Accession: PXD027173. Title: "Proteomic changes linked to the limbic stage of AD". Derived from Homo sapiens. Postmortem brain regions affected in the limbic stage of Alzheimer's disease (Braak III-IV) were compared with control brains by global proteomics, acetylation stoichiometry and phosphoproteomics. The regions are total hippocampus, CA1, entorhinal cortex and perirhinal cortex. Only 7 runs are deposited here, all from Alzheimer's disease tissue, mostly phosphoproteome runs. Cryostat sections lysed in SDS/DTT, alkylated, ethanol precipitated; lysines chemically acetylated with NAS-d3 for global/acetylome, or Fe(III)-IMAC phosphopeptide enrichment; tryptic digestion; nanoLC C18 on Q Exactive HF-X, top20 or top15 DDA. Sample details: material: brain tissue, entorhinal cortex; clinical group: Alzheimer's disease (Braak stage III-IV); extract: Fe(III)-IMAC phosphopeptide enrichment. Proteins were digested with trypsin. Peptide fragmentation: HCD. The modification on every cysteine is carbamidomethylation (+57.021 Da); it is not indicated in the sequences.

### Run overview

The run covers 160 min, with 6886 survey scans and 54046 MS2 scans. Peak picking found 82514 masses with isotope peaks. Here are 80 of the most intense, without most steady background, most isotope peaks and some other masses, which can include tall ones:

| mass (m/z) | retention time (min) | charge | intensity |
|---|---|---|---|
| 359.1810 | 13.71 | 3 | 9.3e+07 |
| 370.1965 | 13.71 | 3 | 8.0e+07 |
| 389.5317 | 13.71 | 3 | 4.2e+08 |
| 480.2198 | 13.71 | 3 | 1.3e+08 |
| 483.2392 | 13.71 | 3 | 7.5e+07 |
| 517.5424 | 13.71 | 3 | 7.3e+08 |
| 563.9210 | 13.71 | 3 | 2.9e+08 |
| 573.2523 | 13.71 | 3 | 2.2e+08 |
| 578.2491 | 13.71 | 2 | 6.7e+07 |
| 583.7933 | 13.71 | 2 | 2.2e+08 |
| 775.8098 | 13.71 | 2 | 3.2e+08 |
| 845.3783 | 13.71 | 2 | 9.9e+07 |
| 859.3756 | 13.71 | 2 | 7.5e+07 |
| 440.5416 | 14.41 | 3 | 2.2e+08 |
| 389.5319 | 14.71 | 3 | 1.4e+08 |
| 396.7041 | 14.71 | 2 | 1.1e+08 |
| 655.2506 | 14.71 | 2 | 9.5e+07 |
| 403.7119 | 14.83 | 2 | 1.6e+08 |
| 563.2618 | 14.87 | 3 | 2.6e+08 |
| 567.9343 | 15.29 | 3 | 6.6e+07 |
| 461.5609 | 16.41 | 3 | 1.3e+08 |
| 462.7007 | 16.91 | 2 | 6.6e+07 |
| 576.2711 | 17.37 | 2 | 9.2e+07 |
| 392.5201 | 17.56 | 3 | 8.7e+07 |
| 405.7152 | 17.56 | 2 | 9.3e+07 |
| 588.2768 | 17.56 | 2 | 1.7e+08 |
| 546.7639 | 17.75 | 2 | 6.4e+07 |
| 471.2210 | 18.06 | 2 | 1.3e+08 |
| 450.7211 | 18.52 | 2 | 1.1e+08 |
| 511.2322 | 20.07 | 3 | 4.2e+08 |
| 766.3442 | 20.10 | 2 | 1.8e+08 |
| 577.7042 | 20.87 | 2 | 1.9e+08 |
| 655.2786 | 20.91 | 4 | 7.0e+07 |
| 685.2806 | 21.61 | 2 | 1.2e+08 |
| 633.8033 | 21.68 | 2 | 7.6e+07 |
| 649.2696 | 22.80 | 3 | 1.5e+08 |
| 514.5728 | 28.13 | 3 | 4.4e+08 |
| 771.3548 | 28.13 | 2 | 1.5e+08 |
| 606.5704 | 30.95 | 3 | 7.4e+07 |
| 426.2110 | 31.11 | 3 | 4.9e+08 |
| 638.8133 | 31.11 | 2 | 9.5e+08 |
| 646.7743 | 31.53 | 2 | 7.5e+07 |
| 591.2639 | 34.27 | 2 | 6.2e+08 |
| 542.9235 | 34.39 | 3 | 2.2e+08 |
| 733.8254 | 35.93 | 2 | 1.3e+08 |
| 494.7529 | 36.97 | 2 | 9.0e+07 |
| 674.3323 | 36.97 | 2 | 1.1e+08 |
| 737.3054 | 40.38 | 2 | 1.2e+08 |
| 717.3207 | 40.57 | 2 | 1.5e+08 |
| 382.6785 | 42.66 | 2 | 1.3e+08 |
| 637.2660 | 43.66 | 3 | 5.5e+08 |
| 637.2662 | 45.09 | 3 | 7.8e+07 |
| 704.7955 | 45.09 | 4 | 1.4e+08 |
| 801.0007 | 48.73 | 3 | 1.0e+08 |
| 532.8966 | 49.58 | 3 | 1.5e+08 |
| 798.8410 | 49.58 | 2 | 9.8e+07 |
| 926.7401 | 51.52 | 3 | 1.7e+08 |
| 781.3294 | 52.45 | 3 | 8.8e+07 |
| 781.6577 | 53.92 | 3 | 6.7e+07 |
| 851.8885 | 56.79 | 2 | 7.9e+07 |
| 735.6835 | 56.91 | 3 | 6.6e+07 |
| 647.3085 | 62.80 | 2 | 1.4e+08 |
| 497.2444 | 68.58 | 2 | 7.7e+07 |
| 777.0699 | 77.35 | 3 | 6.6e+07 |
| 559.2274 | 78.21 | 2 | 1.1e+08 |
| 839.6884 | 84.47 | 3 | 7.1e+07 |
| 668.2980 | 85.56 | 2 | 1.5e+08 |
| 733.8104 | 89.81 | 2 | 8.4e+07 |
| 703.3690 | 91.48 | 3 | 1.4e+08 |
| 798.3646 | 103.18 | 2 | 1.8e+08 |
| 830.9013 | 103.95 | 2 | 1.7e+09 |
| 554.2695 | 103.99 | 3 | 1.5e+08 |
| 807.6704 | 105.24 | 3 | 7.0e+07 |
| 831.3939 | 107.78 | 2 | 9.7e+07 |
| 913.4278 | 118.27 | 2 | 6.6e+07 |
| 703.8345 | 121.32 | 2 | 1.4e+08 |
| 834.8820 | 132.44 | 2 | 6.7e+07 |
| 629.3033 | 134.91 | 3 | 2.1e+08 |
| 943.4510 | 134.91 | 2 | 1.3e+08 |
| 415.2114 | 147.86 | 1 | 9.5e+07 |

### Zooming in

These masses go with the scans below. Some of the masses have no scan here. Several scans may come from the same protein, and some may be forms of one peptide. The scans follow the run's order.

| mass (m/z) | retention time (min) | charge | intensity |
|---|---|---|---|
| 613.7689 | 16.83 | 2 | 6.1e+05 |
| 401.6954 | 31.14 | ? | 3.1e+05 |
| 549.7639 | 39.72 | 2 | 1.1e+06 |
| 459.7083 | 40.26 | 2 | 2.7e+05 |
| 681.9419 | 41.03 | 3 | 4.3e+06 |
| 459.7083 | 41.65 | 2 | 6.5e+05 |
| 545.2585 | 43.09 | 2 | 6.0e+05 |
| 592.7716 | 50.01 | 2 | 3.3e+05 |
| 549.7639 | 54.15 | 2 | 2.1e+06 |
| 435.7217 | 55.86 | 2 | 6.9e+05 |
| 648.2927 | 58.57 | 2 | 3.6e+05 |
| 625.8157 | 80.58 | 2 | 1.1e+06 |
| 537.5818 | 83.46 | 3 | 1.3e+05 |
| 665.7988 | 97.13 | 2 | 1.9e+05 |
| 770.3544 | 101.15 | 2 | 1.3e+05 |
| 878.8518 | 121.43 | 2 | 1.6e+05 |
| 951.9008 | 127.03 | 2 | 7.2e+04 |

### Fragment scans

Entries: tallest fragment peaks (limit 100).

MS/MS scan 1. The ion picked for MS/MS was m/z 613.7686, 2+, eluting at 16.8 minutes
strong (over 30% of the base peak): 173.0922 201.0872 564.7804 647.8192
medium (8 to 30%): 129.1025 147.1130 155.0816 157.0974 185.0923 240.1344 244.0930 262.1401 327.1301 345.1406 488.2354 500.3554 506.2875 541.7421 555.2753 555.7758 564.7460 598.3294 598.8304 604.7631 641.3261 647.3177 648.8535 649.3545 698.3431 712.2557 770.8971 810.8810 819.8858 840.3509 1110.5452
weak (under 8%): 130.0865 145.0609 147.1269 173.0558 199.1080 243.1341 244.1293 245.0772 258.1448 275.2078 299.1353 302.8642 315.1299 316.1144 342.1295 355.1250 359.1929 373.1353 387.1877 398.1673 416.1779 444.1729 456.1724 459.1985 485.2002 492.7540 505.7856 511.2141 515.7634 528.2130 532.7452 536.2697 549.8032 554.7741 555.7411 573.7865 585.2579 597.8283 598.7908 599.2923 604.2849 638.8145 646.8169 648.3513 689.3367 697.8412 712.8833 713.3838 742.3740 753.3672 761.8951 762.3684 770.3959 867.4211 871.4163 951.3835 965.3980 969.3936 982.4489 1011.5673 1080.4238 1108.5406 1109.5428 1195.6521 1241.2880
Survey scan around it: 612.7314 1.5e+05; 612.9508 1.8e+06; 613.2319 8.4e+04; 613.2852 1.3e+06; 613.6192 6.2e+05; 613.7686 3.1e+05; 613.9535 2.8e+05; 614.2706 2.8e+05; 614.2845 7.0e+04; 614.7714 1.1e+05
Proposed peptides: {"GSLEKGS[+79.9663]PEDK": "99%"}
Marked peaks:
129.1025,y1-H2O
130.0865,y1-NH3
145.0609,b2
147.1130,y1
240.1344,b3-H2O
244.1293,y2-H2O
258.1448,b3
262.1401,y2
342.1295,int PED
359.1929,a4
387.1877,b4
485.2002,y8^2
488.2354,y4
492.7540,y9-H3PO4^2
536.2697,y10-H3PO4^2
541.7421,y9^2
555.2753,b6-NH3
564.7804,p-H3PO4^2
585.2579,y10^2
604.7631,p-H2O^2
641.3261,b7-H3PO4
712.2557,y6
742.3740,y7-H3PO4
840.3509,y7
867.4211,b9-H3PO4
871.4163,y8-H3PO4
951.3835,y8-H2O
965.3980,b9
969.3936,y8
982.4489,b10-H3PO4
1080.4238,b10

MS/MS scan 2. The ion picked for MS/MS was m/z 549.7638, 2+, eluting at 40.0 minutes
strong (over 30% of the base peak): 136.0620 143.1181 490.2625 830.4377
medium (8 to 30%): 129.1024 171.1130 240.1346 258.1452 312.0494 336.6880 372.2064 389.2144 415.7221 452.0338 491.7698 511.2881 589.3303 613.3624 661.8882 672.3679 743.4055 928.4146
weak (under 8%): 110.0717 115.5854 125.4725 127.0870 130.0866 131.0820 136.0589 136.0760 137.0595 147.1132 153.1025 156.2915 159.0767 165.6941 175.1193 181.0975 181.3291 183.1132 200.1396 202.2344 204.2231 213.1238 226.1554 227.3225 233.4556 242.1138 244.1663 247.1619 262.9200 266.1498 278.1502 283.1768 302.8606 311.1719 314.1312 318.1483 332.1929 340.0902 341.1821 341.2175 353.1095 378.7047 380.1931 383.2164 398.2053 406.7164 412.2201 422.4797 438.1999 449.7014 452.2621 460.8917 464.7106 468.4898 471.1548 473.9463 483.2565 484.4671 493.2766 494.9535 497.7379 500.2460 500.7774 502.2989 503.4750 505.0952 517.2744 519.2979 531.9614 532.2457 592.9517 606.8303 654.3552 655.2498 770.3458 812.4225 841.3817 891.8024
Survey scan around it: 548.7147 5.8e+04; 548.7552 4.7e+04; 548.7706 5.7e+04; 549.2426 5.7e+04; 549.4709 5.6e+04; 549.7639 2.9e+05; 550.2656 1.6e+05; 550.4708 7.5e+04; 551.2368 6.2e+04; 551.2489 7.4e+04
Proposed peptides: {"GLSAT[+79.9663]VTGGQK": "99%"}
Marked peaks:
129.1024,y1-H2O
130.0866,y1-NH3
131.0820,int SA-CO
143.1181,a2
147.1132,y1
153.1025,b2-H2O
159.0767,int SA
171.1130,b2
240.1346,b3-H2O
258.1452,b3
311.1719,b4-H2O
332.1929,y3
336.6880,y7-H3PO4^2
340.0902,int SAT[+79.9663]
372.2064,y8-H3PO4^2
389.2144,y4
412.2201,b5-H3PO4
415.7221,y9-H3PO4^2
464.7106,y9^2
490.2625,y5
500.7774,p-H3PO4^2
511.2881,b6-H3PO4
589.3303,y6
672.3679,y7-H3PO4
743.4055,y8-H3PO4
770.3458,y7
830.4377,y9-H3PO4
841.3817,y8
928.4146,y9

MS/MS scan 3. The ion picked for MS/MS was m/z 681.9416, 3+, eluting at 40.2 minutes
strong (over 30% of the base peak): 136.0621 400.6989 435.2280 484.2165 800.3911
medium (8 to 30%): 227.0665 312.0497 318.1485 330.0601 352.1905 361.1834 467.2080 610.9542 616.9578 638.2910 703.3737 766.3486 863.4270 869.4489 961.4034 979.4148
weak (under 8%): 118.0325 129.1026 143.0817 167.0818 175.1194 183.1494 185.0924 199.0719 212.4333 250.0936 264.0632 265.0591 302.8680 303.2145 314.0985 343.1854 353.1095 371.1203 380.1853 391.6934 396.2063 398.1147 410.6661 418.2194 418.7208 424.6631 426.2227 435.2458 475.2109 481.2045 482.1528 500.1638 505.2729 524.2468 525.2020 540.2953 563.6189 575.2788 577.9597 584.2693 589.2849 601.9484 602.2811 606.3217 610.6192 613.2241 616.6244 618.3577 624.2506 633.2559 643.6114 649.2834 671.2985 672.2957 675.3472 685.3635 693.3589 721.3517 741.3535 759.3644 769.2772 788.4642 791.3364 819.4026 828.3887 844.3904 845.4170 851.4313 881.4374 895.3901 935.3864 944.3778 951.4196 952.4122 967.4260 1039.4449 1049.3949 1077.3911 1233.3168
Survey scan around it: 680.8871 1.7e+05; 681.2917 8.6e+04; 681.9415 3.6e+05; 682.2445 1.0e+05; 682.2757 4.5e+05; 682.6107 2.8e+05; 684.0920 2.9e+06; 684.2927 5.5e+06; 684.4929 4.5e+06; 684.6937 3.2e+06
Proposed peptides: no confident match

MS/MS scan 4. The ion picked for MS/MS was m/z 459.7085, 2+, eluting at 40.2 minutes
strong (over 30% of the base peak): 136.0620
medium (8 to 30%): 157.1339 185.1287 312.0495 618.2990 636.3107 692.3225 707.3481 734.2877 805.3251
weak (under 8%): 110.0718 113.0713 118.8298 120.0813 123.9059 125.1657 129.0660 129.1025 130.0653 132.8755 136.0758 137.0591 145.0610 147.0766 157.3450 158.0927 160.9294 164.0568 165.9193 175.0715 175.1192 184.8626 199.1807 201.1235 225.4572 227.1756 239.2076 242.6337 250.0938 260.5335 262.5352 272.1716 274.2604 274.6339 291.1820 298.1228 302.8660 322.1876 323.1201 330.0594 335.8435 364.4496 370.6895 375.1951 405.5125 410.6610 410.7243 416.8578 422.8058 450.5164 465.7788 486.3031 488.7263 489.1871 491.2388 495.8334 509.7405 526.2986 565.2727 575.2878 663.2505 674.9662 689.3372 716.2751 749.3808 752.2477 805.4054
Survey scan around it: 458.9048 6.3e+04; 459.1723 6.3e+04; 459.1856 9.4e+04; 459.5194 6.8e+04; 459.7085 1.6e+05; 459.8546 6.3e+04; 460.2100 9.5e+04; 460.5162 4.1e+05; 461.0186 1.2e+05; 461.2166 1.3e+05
Proposed peptides: {"IAASSS[+79.9663]FR": "75%", "IAASS[+79.9663]SFR": "10%", "IAAS[+79.9663]SSFR": "10%"}
Positional isomers that this scan does not fully resolve.
Marked peaks under the best match:
120.0813,F immonium
157.1339,a2
158.0927,y1-NH3
175.1192,y1
185.1287,b2
322.1876,y2
323.1201,y5-H2O^2
410.7243,p-H3PO4^2
489.1871,y3
565.2727,y5-H3PO4
636.3107,y6-H3PO4
663.2505,y5
707.3481,y7-H3PO4
716.2751,y6-H2O
734.2877,y6
805.3251,y7

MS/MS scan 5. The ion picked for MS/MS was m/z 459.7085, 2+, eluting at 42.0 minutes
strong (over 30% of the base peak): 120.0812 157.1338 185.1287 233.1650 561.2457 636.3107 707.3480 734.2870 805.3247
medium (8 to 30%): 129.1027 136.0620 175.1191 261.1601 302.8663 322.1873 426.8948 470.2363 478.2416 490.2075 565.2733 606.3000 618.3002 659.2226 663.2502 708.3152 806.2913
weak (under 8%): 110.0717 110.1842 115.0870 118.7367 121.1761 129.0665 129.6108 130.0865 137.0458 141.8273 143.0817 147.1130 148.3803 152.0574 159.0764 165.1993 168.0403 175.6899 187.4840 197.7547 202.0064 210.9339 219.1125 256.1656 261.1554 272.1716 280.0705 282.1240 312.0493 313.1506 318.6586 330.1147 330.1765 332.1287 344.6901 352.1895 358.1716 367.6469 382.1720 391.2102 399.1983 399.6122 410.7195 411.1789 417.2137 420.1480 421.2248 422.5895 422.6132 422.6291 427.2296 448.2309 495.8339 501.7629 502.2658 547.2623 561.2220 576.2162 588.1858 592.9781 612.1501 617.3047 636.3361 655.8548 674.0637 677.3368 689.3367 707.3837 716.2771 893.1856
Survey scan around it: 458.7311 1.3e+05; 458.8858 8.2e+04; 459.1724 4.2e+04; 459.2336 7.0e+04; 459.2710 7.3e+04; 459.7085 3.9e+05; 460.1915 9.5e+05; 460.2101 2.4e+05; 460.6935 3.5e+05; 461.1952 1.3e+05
Proposed peptides: {"IAASSS[+79.9663]FR": "60%", "IAASS[+79.9663]SFR": "35%"}
Positional isomers that this scan does not fully resolve.
Marked peaks under the best match:
115.0870,int AA-CO
120.0812,F immonium
143.0817,int AA
157.1338,a2
159.0764,int AS
175.1191,y1
185.1287,b2
256.1656,b3
318.6586,y6-H3PO4^2
322.1873,y2
332.1287,y5^2
367.6469,y6^2
391.2102,y3-H3PO4
410.7195,p-H3PO4^2
478.2416,y4-H3PO4
565.2733,y5-H3PO4
576.2162,y4
636.3107,y6-H3PO4
663.2502,y5
707.3480,y7-H3PO4
716.2771,y6-H2O
734.2870,y6
805.3247,y7

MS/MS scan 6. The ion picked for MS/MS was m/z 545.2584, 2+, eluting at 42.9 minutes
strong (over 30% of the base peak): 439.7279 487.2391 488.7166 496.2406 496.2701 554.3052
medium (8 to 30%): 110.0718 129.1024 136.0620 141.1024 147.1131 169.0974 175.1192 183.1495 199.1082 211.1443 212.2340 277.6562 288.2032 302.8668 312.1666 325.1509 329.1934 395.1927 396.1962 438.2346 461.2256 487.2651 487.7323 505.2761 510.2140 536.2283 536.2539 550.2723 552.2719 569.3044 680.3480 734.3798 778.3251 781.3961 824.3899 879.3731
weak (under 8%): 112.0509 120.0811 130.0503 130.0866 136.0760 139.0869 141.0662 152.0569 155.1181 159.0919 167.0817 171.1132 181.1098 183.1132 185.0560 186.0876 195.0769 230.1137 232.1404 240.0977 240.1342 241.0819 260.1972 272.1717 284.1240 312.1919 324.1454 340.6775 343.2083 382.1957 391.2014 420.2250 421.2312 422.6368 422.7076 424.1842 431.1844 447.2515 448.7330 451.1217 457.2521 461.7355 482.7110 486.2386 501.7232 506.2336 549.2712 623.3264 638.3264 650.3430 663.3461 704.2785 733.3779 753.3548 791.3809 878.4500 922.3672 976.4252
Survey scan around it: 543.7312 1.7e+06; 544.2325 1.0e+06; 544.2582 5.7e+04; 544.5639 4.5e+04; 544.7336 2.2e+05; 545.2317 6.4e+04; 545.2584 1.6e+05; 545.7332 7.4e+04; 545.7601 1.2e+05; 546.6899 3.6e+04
Proposed peptides: {"LPTGS[+79.9663]PGAPGR": "99%"}
Marked peaks:
141.1024,int AP-CO
169.0974,int AP
171.1132,int PT-CO
175.1192,y1
183.1495,a2
199.1082,int PT
211.1443,b2
232.1404,y2
277.6562,y6^2
312.1666,y3-NH3
312.1919,b3
329.1934,y3
340.6775,y8-H3PO4^2
391.2014,y9-H3PO4^2
431.1844,y9-H2O^2
438.2346,b5-H3PO4
439.7279,y10-H3PO4^2
457.2521,y5
488.7166,y10^2
496.2701,p-H3PO4^2
536.2539,p-H2O^2
554.3052,y6
623.3264,y7-H3PO4
663.3461,b8-H3PO4
680.3480,y8-H3PO4
704.2785,y7-NH3
778.3251,y8
781.3961,y9-H3PO4
878.4500,y10-H3PO4
879.3731,y9
976.4252,y10

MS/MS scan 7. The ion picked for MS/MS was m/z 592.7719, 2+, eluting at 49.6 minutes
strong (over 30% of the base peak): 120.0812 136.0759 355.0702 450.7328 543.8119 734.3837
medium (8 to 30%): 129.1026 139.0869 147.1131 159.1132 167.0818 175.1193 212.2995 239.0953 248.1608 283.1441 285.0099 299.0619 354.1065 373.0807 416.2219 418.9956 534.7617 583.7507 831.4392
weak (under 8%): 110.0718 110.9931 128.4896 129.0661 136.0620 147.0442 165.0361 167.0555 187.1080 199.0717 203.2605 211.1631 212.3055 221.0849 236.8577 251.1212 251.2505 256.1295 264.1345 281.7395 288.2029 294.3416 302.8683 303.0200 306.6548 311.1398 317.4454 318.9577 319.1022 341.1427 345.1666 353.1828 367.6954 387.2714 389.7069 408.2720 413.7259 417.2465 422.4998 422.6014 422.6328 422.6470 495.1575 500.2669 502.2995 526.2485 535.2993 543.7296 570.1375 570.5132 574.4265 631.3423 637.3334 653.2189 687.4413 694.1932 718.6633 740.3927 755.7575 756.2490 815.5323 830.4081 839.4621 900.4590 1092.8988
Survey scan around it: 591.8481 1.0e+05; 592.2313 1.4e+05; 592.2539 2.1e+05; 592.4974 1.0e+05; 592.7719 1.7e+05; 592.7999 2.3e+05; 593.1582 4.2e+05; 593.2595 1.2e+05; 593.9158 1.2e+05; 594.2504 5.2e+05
Proposed peptides: {"SVS[+79.9663]PPGYAAQK": "99%"}
Marked peaks:
129.1026,y1-H2O
136.0759,Y immonium
147.1131,y1
159.1132,a2
187.1080,b2
256.1295,b3-H3PO4
353.1828,b4-H3PO4
354.1065,b3
367.6954,y7^2
416.2219,y8^2
417.2465,y4
450.7328,y9-H3PO4^2
500.2669,y10-H3PO4^2
637.3334,y6
734.3837,y7
831.4392,y8
900.4590,y9-H3PO4

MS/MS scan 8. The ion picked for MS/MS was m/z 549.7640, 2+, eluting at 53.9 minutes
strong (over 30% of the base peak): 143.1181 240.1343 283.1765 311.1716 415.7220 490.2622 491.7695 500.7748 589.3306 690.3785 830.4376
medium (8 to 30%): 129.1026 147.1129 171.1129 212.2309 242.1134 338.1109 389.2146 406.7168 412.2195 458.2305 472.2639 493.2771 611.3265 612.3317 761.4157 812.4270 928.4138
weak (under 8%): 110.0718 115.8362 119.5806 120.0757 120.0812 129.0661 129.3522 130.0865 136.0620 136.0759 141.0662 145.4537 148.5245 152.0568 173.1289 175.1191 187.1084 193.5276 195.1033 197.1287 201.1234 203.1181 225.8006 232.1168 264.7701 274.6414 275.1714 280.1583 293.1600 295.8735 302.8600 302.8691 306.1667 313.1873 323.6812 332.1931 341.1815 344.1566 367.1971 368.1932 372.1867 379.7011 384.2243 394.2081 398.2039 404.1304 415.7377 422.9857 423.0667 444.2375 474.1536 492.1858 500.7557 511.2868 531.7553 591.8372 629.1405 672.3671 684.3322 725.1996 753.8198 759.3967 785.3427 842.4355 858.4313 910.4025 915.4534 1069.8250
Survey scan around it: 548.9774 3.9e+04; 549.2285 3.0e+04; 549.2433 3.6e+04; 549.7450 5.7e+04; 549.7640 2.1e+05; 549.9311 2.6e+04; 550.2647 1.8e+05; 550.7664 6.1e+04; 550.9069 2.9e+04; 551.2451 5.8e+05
Same precursor as scan 2, but 14 min later. A modification may sit on another residue here, which would move the fragments between the two sites. The peaks in common include scan 2's b2, y1, y3, y4, y5, y6 and y9.
Proposed peptides: {"GLS[+79.9663]ATVTGGQK": "99%"}
Marked peaks:
129.1026,y1-H2O
130.0865,y1-NH3
143.1181,a2
147.1129,y1
171.1129,b2
173.1289,int TV-CO
201.1234,int TV
240.1343,b3-H3PO4
275.1714,y2
311.1716,b4-H3PO4
332.1931,y3
338.1109,b3
344.1566,int TGGQ
372.1867,y4-NH3
389.2146,y4
412.2195,b5-H3PO4
415.7220,y9-H3PO4^2
472.2639,y10-H3PO4^2
490.2622,y5
492.1858,b5-H2O
500.7748,p-H3PO4^2
511.2868,b6-H3PO4
589.3306,y6
612.3317,b7-H3PO4
672.3671,y7-H2O
690.3785,y7
761.4157,y8
830.4376,y9-H3PO4
910.4025,y9-H2O
928.4138,y9

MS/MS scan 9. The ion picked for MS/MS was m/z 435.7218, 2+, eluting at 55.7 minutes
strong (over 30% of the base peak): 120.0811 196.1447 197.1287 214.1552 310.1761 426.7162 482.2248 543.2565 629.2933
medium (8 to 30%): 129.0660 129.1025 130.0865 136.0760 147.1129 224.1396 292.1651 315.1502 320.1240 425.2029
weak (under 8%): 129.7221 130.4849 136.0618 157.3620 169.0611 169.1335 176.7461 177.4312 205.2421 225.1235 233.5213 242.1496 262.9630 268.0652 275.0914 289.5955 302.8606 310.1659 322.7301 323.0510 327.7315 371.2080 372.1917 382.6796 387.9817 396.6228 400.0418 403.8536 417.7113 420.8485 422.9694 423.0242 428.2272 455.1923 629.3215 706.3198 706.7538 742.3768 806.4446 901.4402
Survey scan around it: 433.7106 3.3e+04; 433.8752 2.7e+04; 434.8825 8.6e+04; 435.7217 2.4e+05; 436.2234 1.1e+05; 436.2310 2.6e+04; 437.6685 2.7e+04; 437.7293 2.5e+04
Proposed peptides: {"QIFGDYK": "99%"}
Marked peaks:
120.0811,F immonium
129.1025,y1-H2O
130.0865,y1-NH3
136.0760,Y immonium
147.1129,y1
214.1552,a2
224.1396,b2-H2O
225.1235,b2-NH3
242.1496,b2
292.1651,y2-H2O
310.1761,y2
315.1502,y5^2
320.1240,int FGD
371.2080,b3-H2O
372.1917,b3-NH3
425.2029,y3
426.7162,p-H2O^2
428.2272,b4-H2O
482.2248,y4
543.2565,b5-H2O
629.2933,y5
706.3198,b6-H2O
742.3768,y6

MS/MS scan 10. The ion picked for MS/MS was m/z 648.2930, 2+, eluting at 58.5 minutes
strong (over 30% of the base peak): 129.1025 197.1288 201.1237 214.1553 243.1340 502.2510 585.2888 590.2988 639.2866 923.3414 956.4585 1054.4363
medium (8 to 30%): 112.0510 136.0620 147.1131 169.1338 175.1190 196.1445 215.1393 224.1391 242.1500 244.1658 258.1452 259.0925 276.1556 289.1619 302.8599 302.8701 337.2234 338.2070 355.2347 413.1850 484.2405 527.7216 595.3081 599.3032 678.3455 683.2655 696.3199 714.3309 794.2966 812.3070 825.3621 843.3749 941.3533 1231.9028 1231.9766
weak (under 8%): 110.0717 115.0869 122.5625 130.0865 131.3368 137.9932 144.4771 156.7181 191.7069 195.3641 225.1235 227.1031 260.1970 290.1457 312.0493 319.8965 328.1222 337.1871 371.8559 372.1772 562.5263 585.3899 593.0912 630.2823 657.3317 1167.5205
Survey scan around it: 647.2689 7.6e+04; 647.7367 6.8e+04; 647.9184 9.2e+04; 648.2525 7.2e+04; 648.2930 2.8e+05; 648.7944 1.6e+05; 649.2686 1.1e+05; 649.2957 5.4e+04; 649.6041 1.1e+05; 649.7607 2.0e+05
Proposed peptides: {"QLLEET[+79.9663]PEEK": "99%"}
Marked peaks:
129.1025,y1-H2O
130.0865,y1-NH3
147.1131,y1
214.1553,a2
215.1393,int LE-CO
224.1391,b2-H2O
225.1235,b2-NH3
227.1031,int PE
242.1500,b2
243.1340,int LE
258.1452,y2-H2O
259.0925,int EE
276.1556,y2
337.2234,b3-H2O
338.2070,b3-NH3
355.2347,b3
372.1772,int LEE
484.2405,y4-H2O
502.2510,y4
527.7216,y8^2
585.2888,y5-H3PO4
595.3081,b5-H2O
599.3032,p-H3PO4^2
639.2866,p-H2O^2
683.2655,y5
714.3309,y6-H3PO4
794.2966,y6-H2O
812.3070,y6
843.3749,y7-H3PO4
923.3414,y7-H2O
941.3533,y7
956.4585,y8-H3PO4
1054.4363,y8
1167.5205,y9

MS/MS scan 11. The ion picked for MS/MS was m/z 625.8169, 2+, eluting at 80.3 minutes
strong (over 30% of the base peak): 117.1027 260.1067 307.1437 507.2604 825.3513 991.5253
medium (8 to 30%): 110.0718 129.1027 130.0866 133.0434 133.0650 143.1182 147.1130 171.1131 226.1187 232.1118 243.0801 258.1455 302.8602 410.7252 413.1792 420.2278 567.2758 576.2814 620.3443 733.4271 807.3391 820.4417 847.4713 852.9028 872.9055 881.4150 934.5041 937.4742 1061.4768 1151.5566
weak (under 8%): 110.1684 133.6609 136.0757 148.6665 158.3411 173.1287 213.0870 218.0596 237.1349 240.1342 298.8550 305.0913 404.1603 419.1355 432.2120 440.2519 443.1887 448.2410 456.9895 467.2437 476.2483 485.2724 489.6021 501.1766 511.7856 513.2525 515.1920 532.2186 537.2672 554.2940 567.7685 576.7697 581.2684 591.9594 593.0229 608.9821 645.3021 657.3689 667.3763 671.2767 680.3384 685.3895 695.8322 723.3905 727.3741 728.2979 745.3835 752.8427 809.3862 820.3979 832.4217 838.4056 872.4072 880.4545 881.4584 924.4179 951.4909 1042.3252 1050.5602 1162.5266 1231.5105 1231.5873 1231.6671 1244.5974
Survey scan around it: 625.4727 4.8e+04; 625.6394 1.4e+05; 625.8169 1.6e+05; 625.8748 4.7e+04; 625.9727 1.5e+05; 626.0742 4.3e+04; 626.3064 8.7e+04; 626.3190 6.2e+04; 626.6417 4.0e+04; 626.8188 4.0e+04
Proposed peptides: {"VCGSNLLSICK": "99%"}
Marked peaks:
129.1027,y1-H2O
130.0866,y1-NH3
133.0434,C(cam) immonium
147.1130,y1
232.1118,a2
260.1067,b2
305.0913,int CGS
307.1437,y2
404.1603,b4
419.1355,int CGSN
420.2278,y3
501.1766,b5-NH3
507.2604,y4
567.2758,y10-H2O^2
567.7685,y10-NH3^2
576.2814,y10^2
620.3443,y5
733.4271,y6
847.4713,y7
934.5041,y8
991.5253,y9
1151.5566,y10

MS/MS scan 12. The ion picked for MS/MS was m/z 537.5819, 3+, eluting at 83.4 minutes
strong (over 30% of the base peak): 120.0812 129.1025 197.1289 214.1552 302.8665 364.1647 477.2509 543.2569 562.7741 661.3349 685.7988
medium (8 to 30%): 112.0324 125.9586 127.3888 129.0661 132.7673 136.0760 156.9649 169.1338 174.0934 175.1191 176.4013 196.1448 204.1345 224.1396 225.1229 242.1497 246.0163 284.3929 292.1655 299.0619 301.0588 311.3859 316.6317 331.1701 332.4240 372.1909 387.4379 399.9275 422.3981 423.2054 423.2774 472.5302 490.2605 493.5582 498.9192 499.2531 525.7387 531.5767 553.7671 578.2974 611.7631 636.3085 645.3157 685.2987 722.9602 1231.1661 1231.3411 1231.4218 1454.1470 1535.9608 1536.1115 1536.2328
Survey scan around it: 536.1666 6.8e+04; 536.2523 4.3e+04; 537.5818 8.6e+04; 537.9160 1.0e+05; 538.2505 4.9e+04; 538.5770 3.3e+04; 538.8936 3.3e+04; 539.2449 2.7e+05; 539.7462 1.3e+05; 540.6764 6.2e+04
Proposed peptides: {"QIFGDYKT[+79.9663]TICGK": "90%", "QIFGDYKTT[+79.9663]ICGK": "5%"}
Positional isomers that this scan does not fully resolve.
Marked peaks under the best match:
120.0812,F immonium
129.1025,y1-H2O
136.0760,Y immonium
204.1345,y2
214.1552,a2
224.1396,b2-H2O
225.1229,b2-NH3
242.1497,b2
292.1655,int YK
331.1701,y6-H3PO4^2
364.1647,y3
372.1909,b3-NH3
477.2509,y4
525.7387,y8^2
531.5767,p-H2O^3
543.2569,b5-H2O
562.7741,y10-H3PO4^2
578.2974,y5
611.7631,y10^2
636.3085,y11-H3PO4^2
661.3349,y6-H3PO4
685.2987,y11^2
685.7988,y11^2 M+1

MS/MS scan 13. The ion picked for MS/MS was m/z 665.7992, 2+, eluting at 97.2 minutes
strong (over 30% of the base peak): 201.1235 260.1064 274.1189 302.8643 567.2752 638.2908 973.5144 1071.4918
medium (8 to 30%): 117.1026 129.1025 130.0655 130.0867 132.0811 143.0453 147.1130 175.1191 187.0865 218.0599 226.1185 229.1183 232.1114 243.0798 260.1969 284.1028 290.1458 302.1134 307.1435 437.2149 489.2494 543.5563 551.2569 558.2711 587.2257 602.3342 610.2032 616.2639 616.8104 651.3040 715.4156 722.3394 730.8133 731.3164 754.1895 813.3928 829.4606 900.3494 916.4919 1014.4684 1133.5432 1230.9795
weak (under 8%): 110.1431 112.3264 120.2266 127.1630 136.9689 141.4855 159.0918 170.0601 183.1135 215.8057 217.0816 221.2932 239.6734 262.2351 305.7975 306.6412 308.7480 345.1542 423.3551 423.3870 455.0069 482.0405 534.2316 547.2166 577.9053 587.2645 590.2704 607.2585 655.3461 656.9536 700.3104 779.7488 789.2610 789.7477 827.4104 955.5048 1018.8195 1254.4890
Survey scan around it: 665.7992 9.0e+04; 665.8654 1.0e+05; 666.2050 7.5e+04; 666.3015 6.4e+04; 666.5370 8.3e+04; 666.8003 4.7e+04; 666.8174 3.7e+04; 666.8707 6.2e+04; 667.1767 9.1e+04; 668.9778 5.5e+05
Compared with scan 11, the neutral mass is about 79.96 Da heavier. Recurring here: scan 11's b2, y1 and y2. Moved by the same mass: that scan's y4 to 587.2257, y5 to 700.3104, y6 to 813.3928, y8 to 1014.4684, y9 to 1071.4918.
Proposed peptides: {"VCGSNLLS[+79.9663]ICK": "99%"}
Marked peaks:
129.1025,y1-H2O
130.0867,y1-NH3
147.1130,y1
232.1114,a2
260.1064,b2
307.1435,y2
489.2494,y4-H3PO4
567.2752,y10-H3PO4^2
587.2257,y4
602.3342,y5-H3PO4
607.2585,y10-H2O^2
616.2639,y10^2
616.8104,p-H3PO4^2
700.3104,y5
715.4156,y6-H3PO4
813.3928,y6
829.4606,y7-H3PO4
916.4919,y8-H3PO4
973.5144,y9-H3PO4
1014.4684,y8
1071.4918,y9
1133.5432,y10-H3PO4

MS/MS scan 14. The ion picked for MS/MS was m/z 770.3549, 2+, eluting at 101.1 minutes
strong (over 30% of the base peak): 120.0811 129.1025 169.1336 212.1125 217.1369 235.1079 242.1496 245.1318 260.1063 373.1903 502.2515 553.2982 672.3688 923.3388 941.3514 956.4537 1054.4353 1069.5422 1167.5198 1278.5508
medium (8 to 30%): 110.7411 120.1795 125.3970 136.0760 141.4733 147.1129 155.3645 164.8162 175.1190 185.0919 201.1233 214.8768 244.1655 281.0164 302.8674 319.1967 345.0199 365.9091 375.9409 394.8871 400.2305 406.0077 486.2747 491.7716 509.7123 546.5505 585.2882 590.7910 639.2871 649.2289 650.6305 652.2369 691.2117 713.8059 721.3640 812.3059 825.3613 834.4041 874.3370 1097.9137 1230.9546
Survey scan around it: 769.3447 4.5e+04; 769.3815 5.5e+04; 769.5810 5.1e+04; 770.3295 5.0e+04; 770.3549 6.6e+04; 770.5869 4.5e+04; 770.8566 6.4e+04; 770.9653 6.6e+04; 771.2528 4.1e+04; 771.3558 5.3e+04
Relative to scan 10, this peptide measures about 244.12 Da heavier. The peaks in common include scan 10's y1, y4, y6, y7, y8 and y9. Moved by the same mass: scan 10's b2 to 486.2747 (b4 here).
Proposed peptides: {"IMQLLEET[+79.9663]PEEK": "99%"}
Marked peaks:
129.1025,y1-H2O
147.1129,y1
217.1369,a2
242.1496,int QL
245.1318,b2
260.1063,int MQ
373.1903,b3
486.2747,b4
502.2515,y4
585.2882,y5-H3PO4
639.2871,y10-H2O^2
713.8059,y11^2
721.3640,p-H3PO4^2
812.3059,y6
923.3388,y7-H2O
941.3514,y7
956.4537,y8-H3PO4
1054.4353,y8
1069.5422,y9-H3PO4
1167.5198,y9
1278.5508,y10-NH3

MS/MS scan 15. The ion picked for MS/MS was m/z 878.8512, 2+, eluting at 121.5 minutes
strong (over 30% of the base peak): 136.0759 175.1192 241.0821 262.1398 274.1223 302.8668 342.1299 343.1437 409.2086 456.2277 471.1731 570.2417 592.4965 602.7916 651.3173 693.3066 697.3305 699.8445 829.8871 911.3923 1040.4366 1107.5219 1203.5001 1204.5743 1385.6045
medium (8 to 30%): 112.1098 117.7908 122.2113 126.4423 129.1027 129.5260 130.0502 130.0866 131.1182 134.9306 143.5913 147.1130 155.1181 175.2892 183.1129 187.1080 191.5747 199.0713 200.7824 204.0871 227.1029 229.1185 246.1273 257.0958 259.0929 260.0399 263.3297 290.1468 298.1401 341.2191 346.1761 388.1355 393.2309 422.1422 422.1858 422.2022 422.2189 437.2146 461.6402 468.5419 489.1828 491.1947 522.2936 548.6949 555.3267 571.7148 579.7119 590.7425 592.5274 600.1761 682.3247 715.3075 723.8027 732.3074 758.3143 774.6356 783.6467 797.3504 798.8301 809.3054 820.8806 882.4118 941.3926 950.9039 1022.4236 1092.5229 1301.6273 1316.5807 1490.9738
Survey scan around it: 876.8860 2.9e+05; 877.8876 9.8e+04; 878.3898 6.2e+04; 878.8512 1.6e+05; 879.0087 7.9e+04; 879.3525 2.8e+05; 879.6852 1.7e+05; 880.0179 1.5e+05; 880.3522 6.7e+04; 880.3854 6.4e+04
Proposed peptides: {"LCS[+79.9663]LYENDCIFDK": "99%"}
Marked peaks:
129.1027,y1-H2O
130.0866,y1-NH3
136.0759,Y immonium
147.1130,y1
246.1273,a2
262.1398,y2
274.1223,b2
343.1437,b3-H3PO4
409.2086,y3
456.2277,b4-H3PO4
522.2936,y4
682.3247,y5
693.3066,y11-H3PO4^2
797.3504,y6
911.3923,y7
1022.4236,y8-H2O
1040.4366,y8
1203.5001,y9
1316.5807,y10
1385.6045,y11-H3PO4

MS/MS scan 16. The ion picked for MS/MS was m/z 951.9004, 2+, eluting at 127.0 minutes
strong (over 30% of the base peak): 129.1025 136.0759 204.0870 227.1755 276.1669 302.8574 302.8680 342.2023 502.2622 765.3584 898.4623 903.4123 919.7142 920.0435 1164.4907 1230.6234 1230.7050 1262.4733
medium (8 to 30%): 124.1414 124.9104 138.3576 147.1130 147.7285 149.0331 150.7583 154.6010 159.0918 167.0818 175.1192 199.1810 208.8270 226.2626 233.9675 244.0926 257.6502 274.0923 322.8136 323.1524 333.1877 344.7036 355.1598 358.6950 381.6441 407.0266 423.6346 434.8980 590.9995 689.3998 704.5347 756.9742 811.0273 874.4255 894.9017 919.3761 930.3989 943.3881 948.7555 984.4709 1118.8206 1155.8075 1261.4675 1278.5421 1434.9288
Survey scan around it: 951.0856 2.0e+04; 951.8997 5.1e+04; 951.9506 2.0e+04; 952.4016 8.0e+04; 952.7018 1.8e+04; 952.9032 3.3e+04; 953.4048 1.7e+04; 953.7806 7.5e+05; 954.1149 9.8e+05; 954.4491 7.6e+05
Proposed peptides: {"LLDWNSFNS[+79.9663]DEPETR": "65%", "LLDWNS[+79.9663]FNSDEPETR": "25%"}
Positional isomers that this scan does not fully resolve.
Marked peaks under the best match:
159.0918,W immonium
175.1192,y1
199.1810,a2
227.1755,b2
276.1669,y2
342.2023,b3
502.2622,y4
943.3881,p-NH3^2
1261.4675,y10
1262.4733,y10 M+1

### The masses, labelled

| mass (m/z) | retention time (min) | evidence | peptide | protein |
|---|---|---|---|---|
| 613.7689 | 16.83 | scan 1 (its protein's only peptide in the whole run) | GSLEKGS[+79.9663]PEDK | CBS (rests on one peptide) |
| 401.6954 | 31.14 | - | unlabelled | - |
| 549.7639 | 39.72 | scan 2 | GLSAT[+79.9663]VTGGQK | PLP1 |
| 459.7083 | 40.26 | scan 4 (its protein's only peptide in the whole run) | IAASSS[+79.9663]FR (site uncertain) | SH3GL1 (rests on one peptide) |
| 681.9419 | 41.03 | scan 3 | unlabelled | - |
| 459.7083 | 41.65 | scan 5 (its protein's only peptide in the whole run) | IAASSS[+79.9663]FR (site uncertain) | SH3GL1 (rests on one peptide) |
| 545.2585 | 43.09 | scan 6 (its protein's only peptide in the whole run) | LPTGS[+79.9663]PGAPGR | CACNA1I (rests on one peptide) |
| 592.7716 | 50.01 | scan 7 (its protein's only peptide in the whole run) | SVS[+79.9663]PPGYAAQK | ADCY5 (rests on one peptide) |
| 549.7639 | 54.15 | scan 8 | GLS[+79.9663]ATVTGGQK | PLP1 |
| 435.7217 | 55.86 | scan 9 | QIFGDYK | PLP1 |
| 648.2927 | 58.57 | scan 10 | QLLEET[+79.9663]PEEK | PAFAH1B2 |
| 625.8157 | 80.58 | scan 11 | VCGSNLLSICK | PLP1 |
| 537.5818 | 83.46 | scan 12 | QIFGDYKT[+79.9663]TICGK (site uncertain) | PLP1 |
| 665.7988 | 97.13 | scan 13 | VCGSNLLS[+79.9663]ICK | PLP1 |
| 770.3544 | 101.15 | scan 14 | IMQLLEET[+79.9663]PEEK | PAFAH1B2 |
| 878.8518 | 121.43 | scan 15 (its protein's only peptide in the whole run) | LCS[+79.9663]LYENDCIFDK | PPP2R2C (or a close relative) (rests on one peptide) |
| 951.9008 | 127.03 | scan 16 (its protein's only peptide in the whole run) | LLDWNSFNS[+79.9663]DEPETR (site uncertain) | C2CD5 (rests on one peptide) |

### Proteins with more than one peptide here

- Scans 2, 8, 9, 11, 12 and 13: 4 peptides of Myelin proteolipid protein (PLP1, P60201). These scans cover residues 99-122 and 219-229 of its 277 residues.
- Scans 10 and 14: 2 peptides of Platelet-activating factor acetylhydrolase IB subunit alpha2 (PAFAH1B2, P68402). These scans cover residues 213-224 of its 229 residues.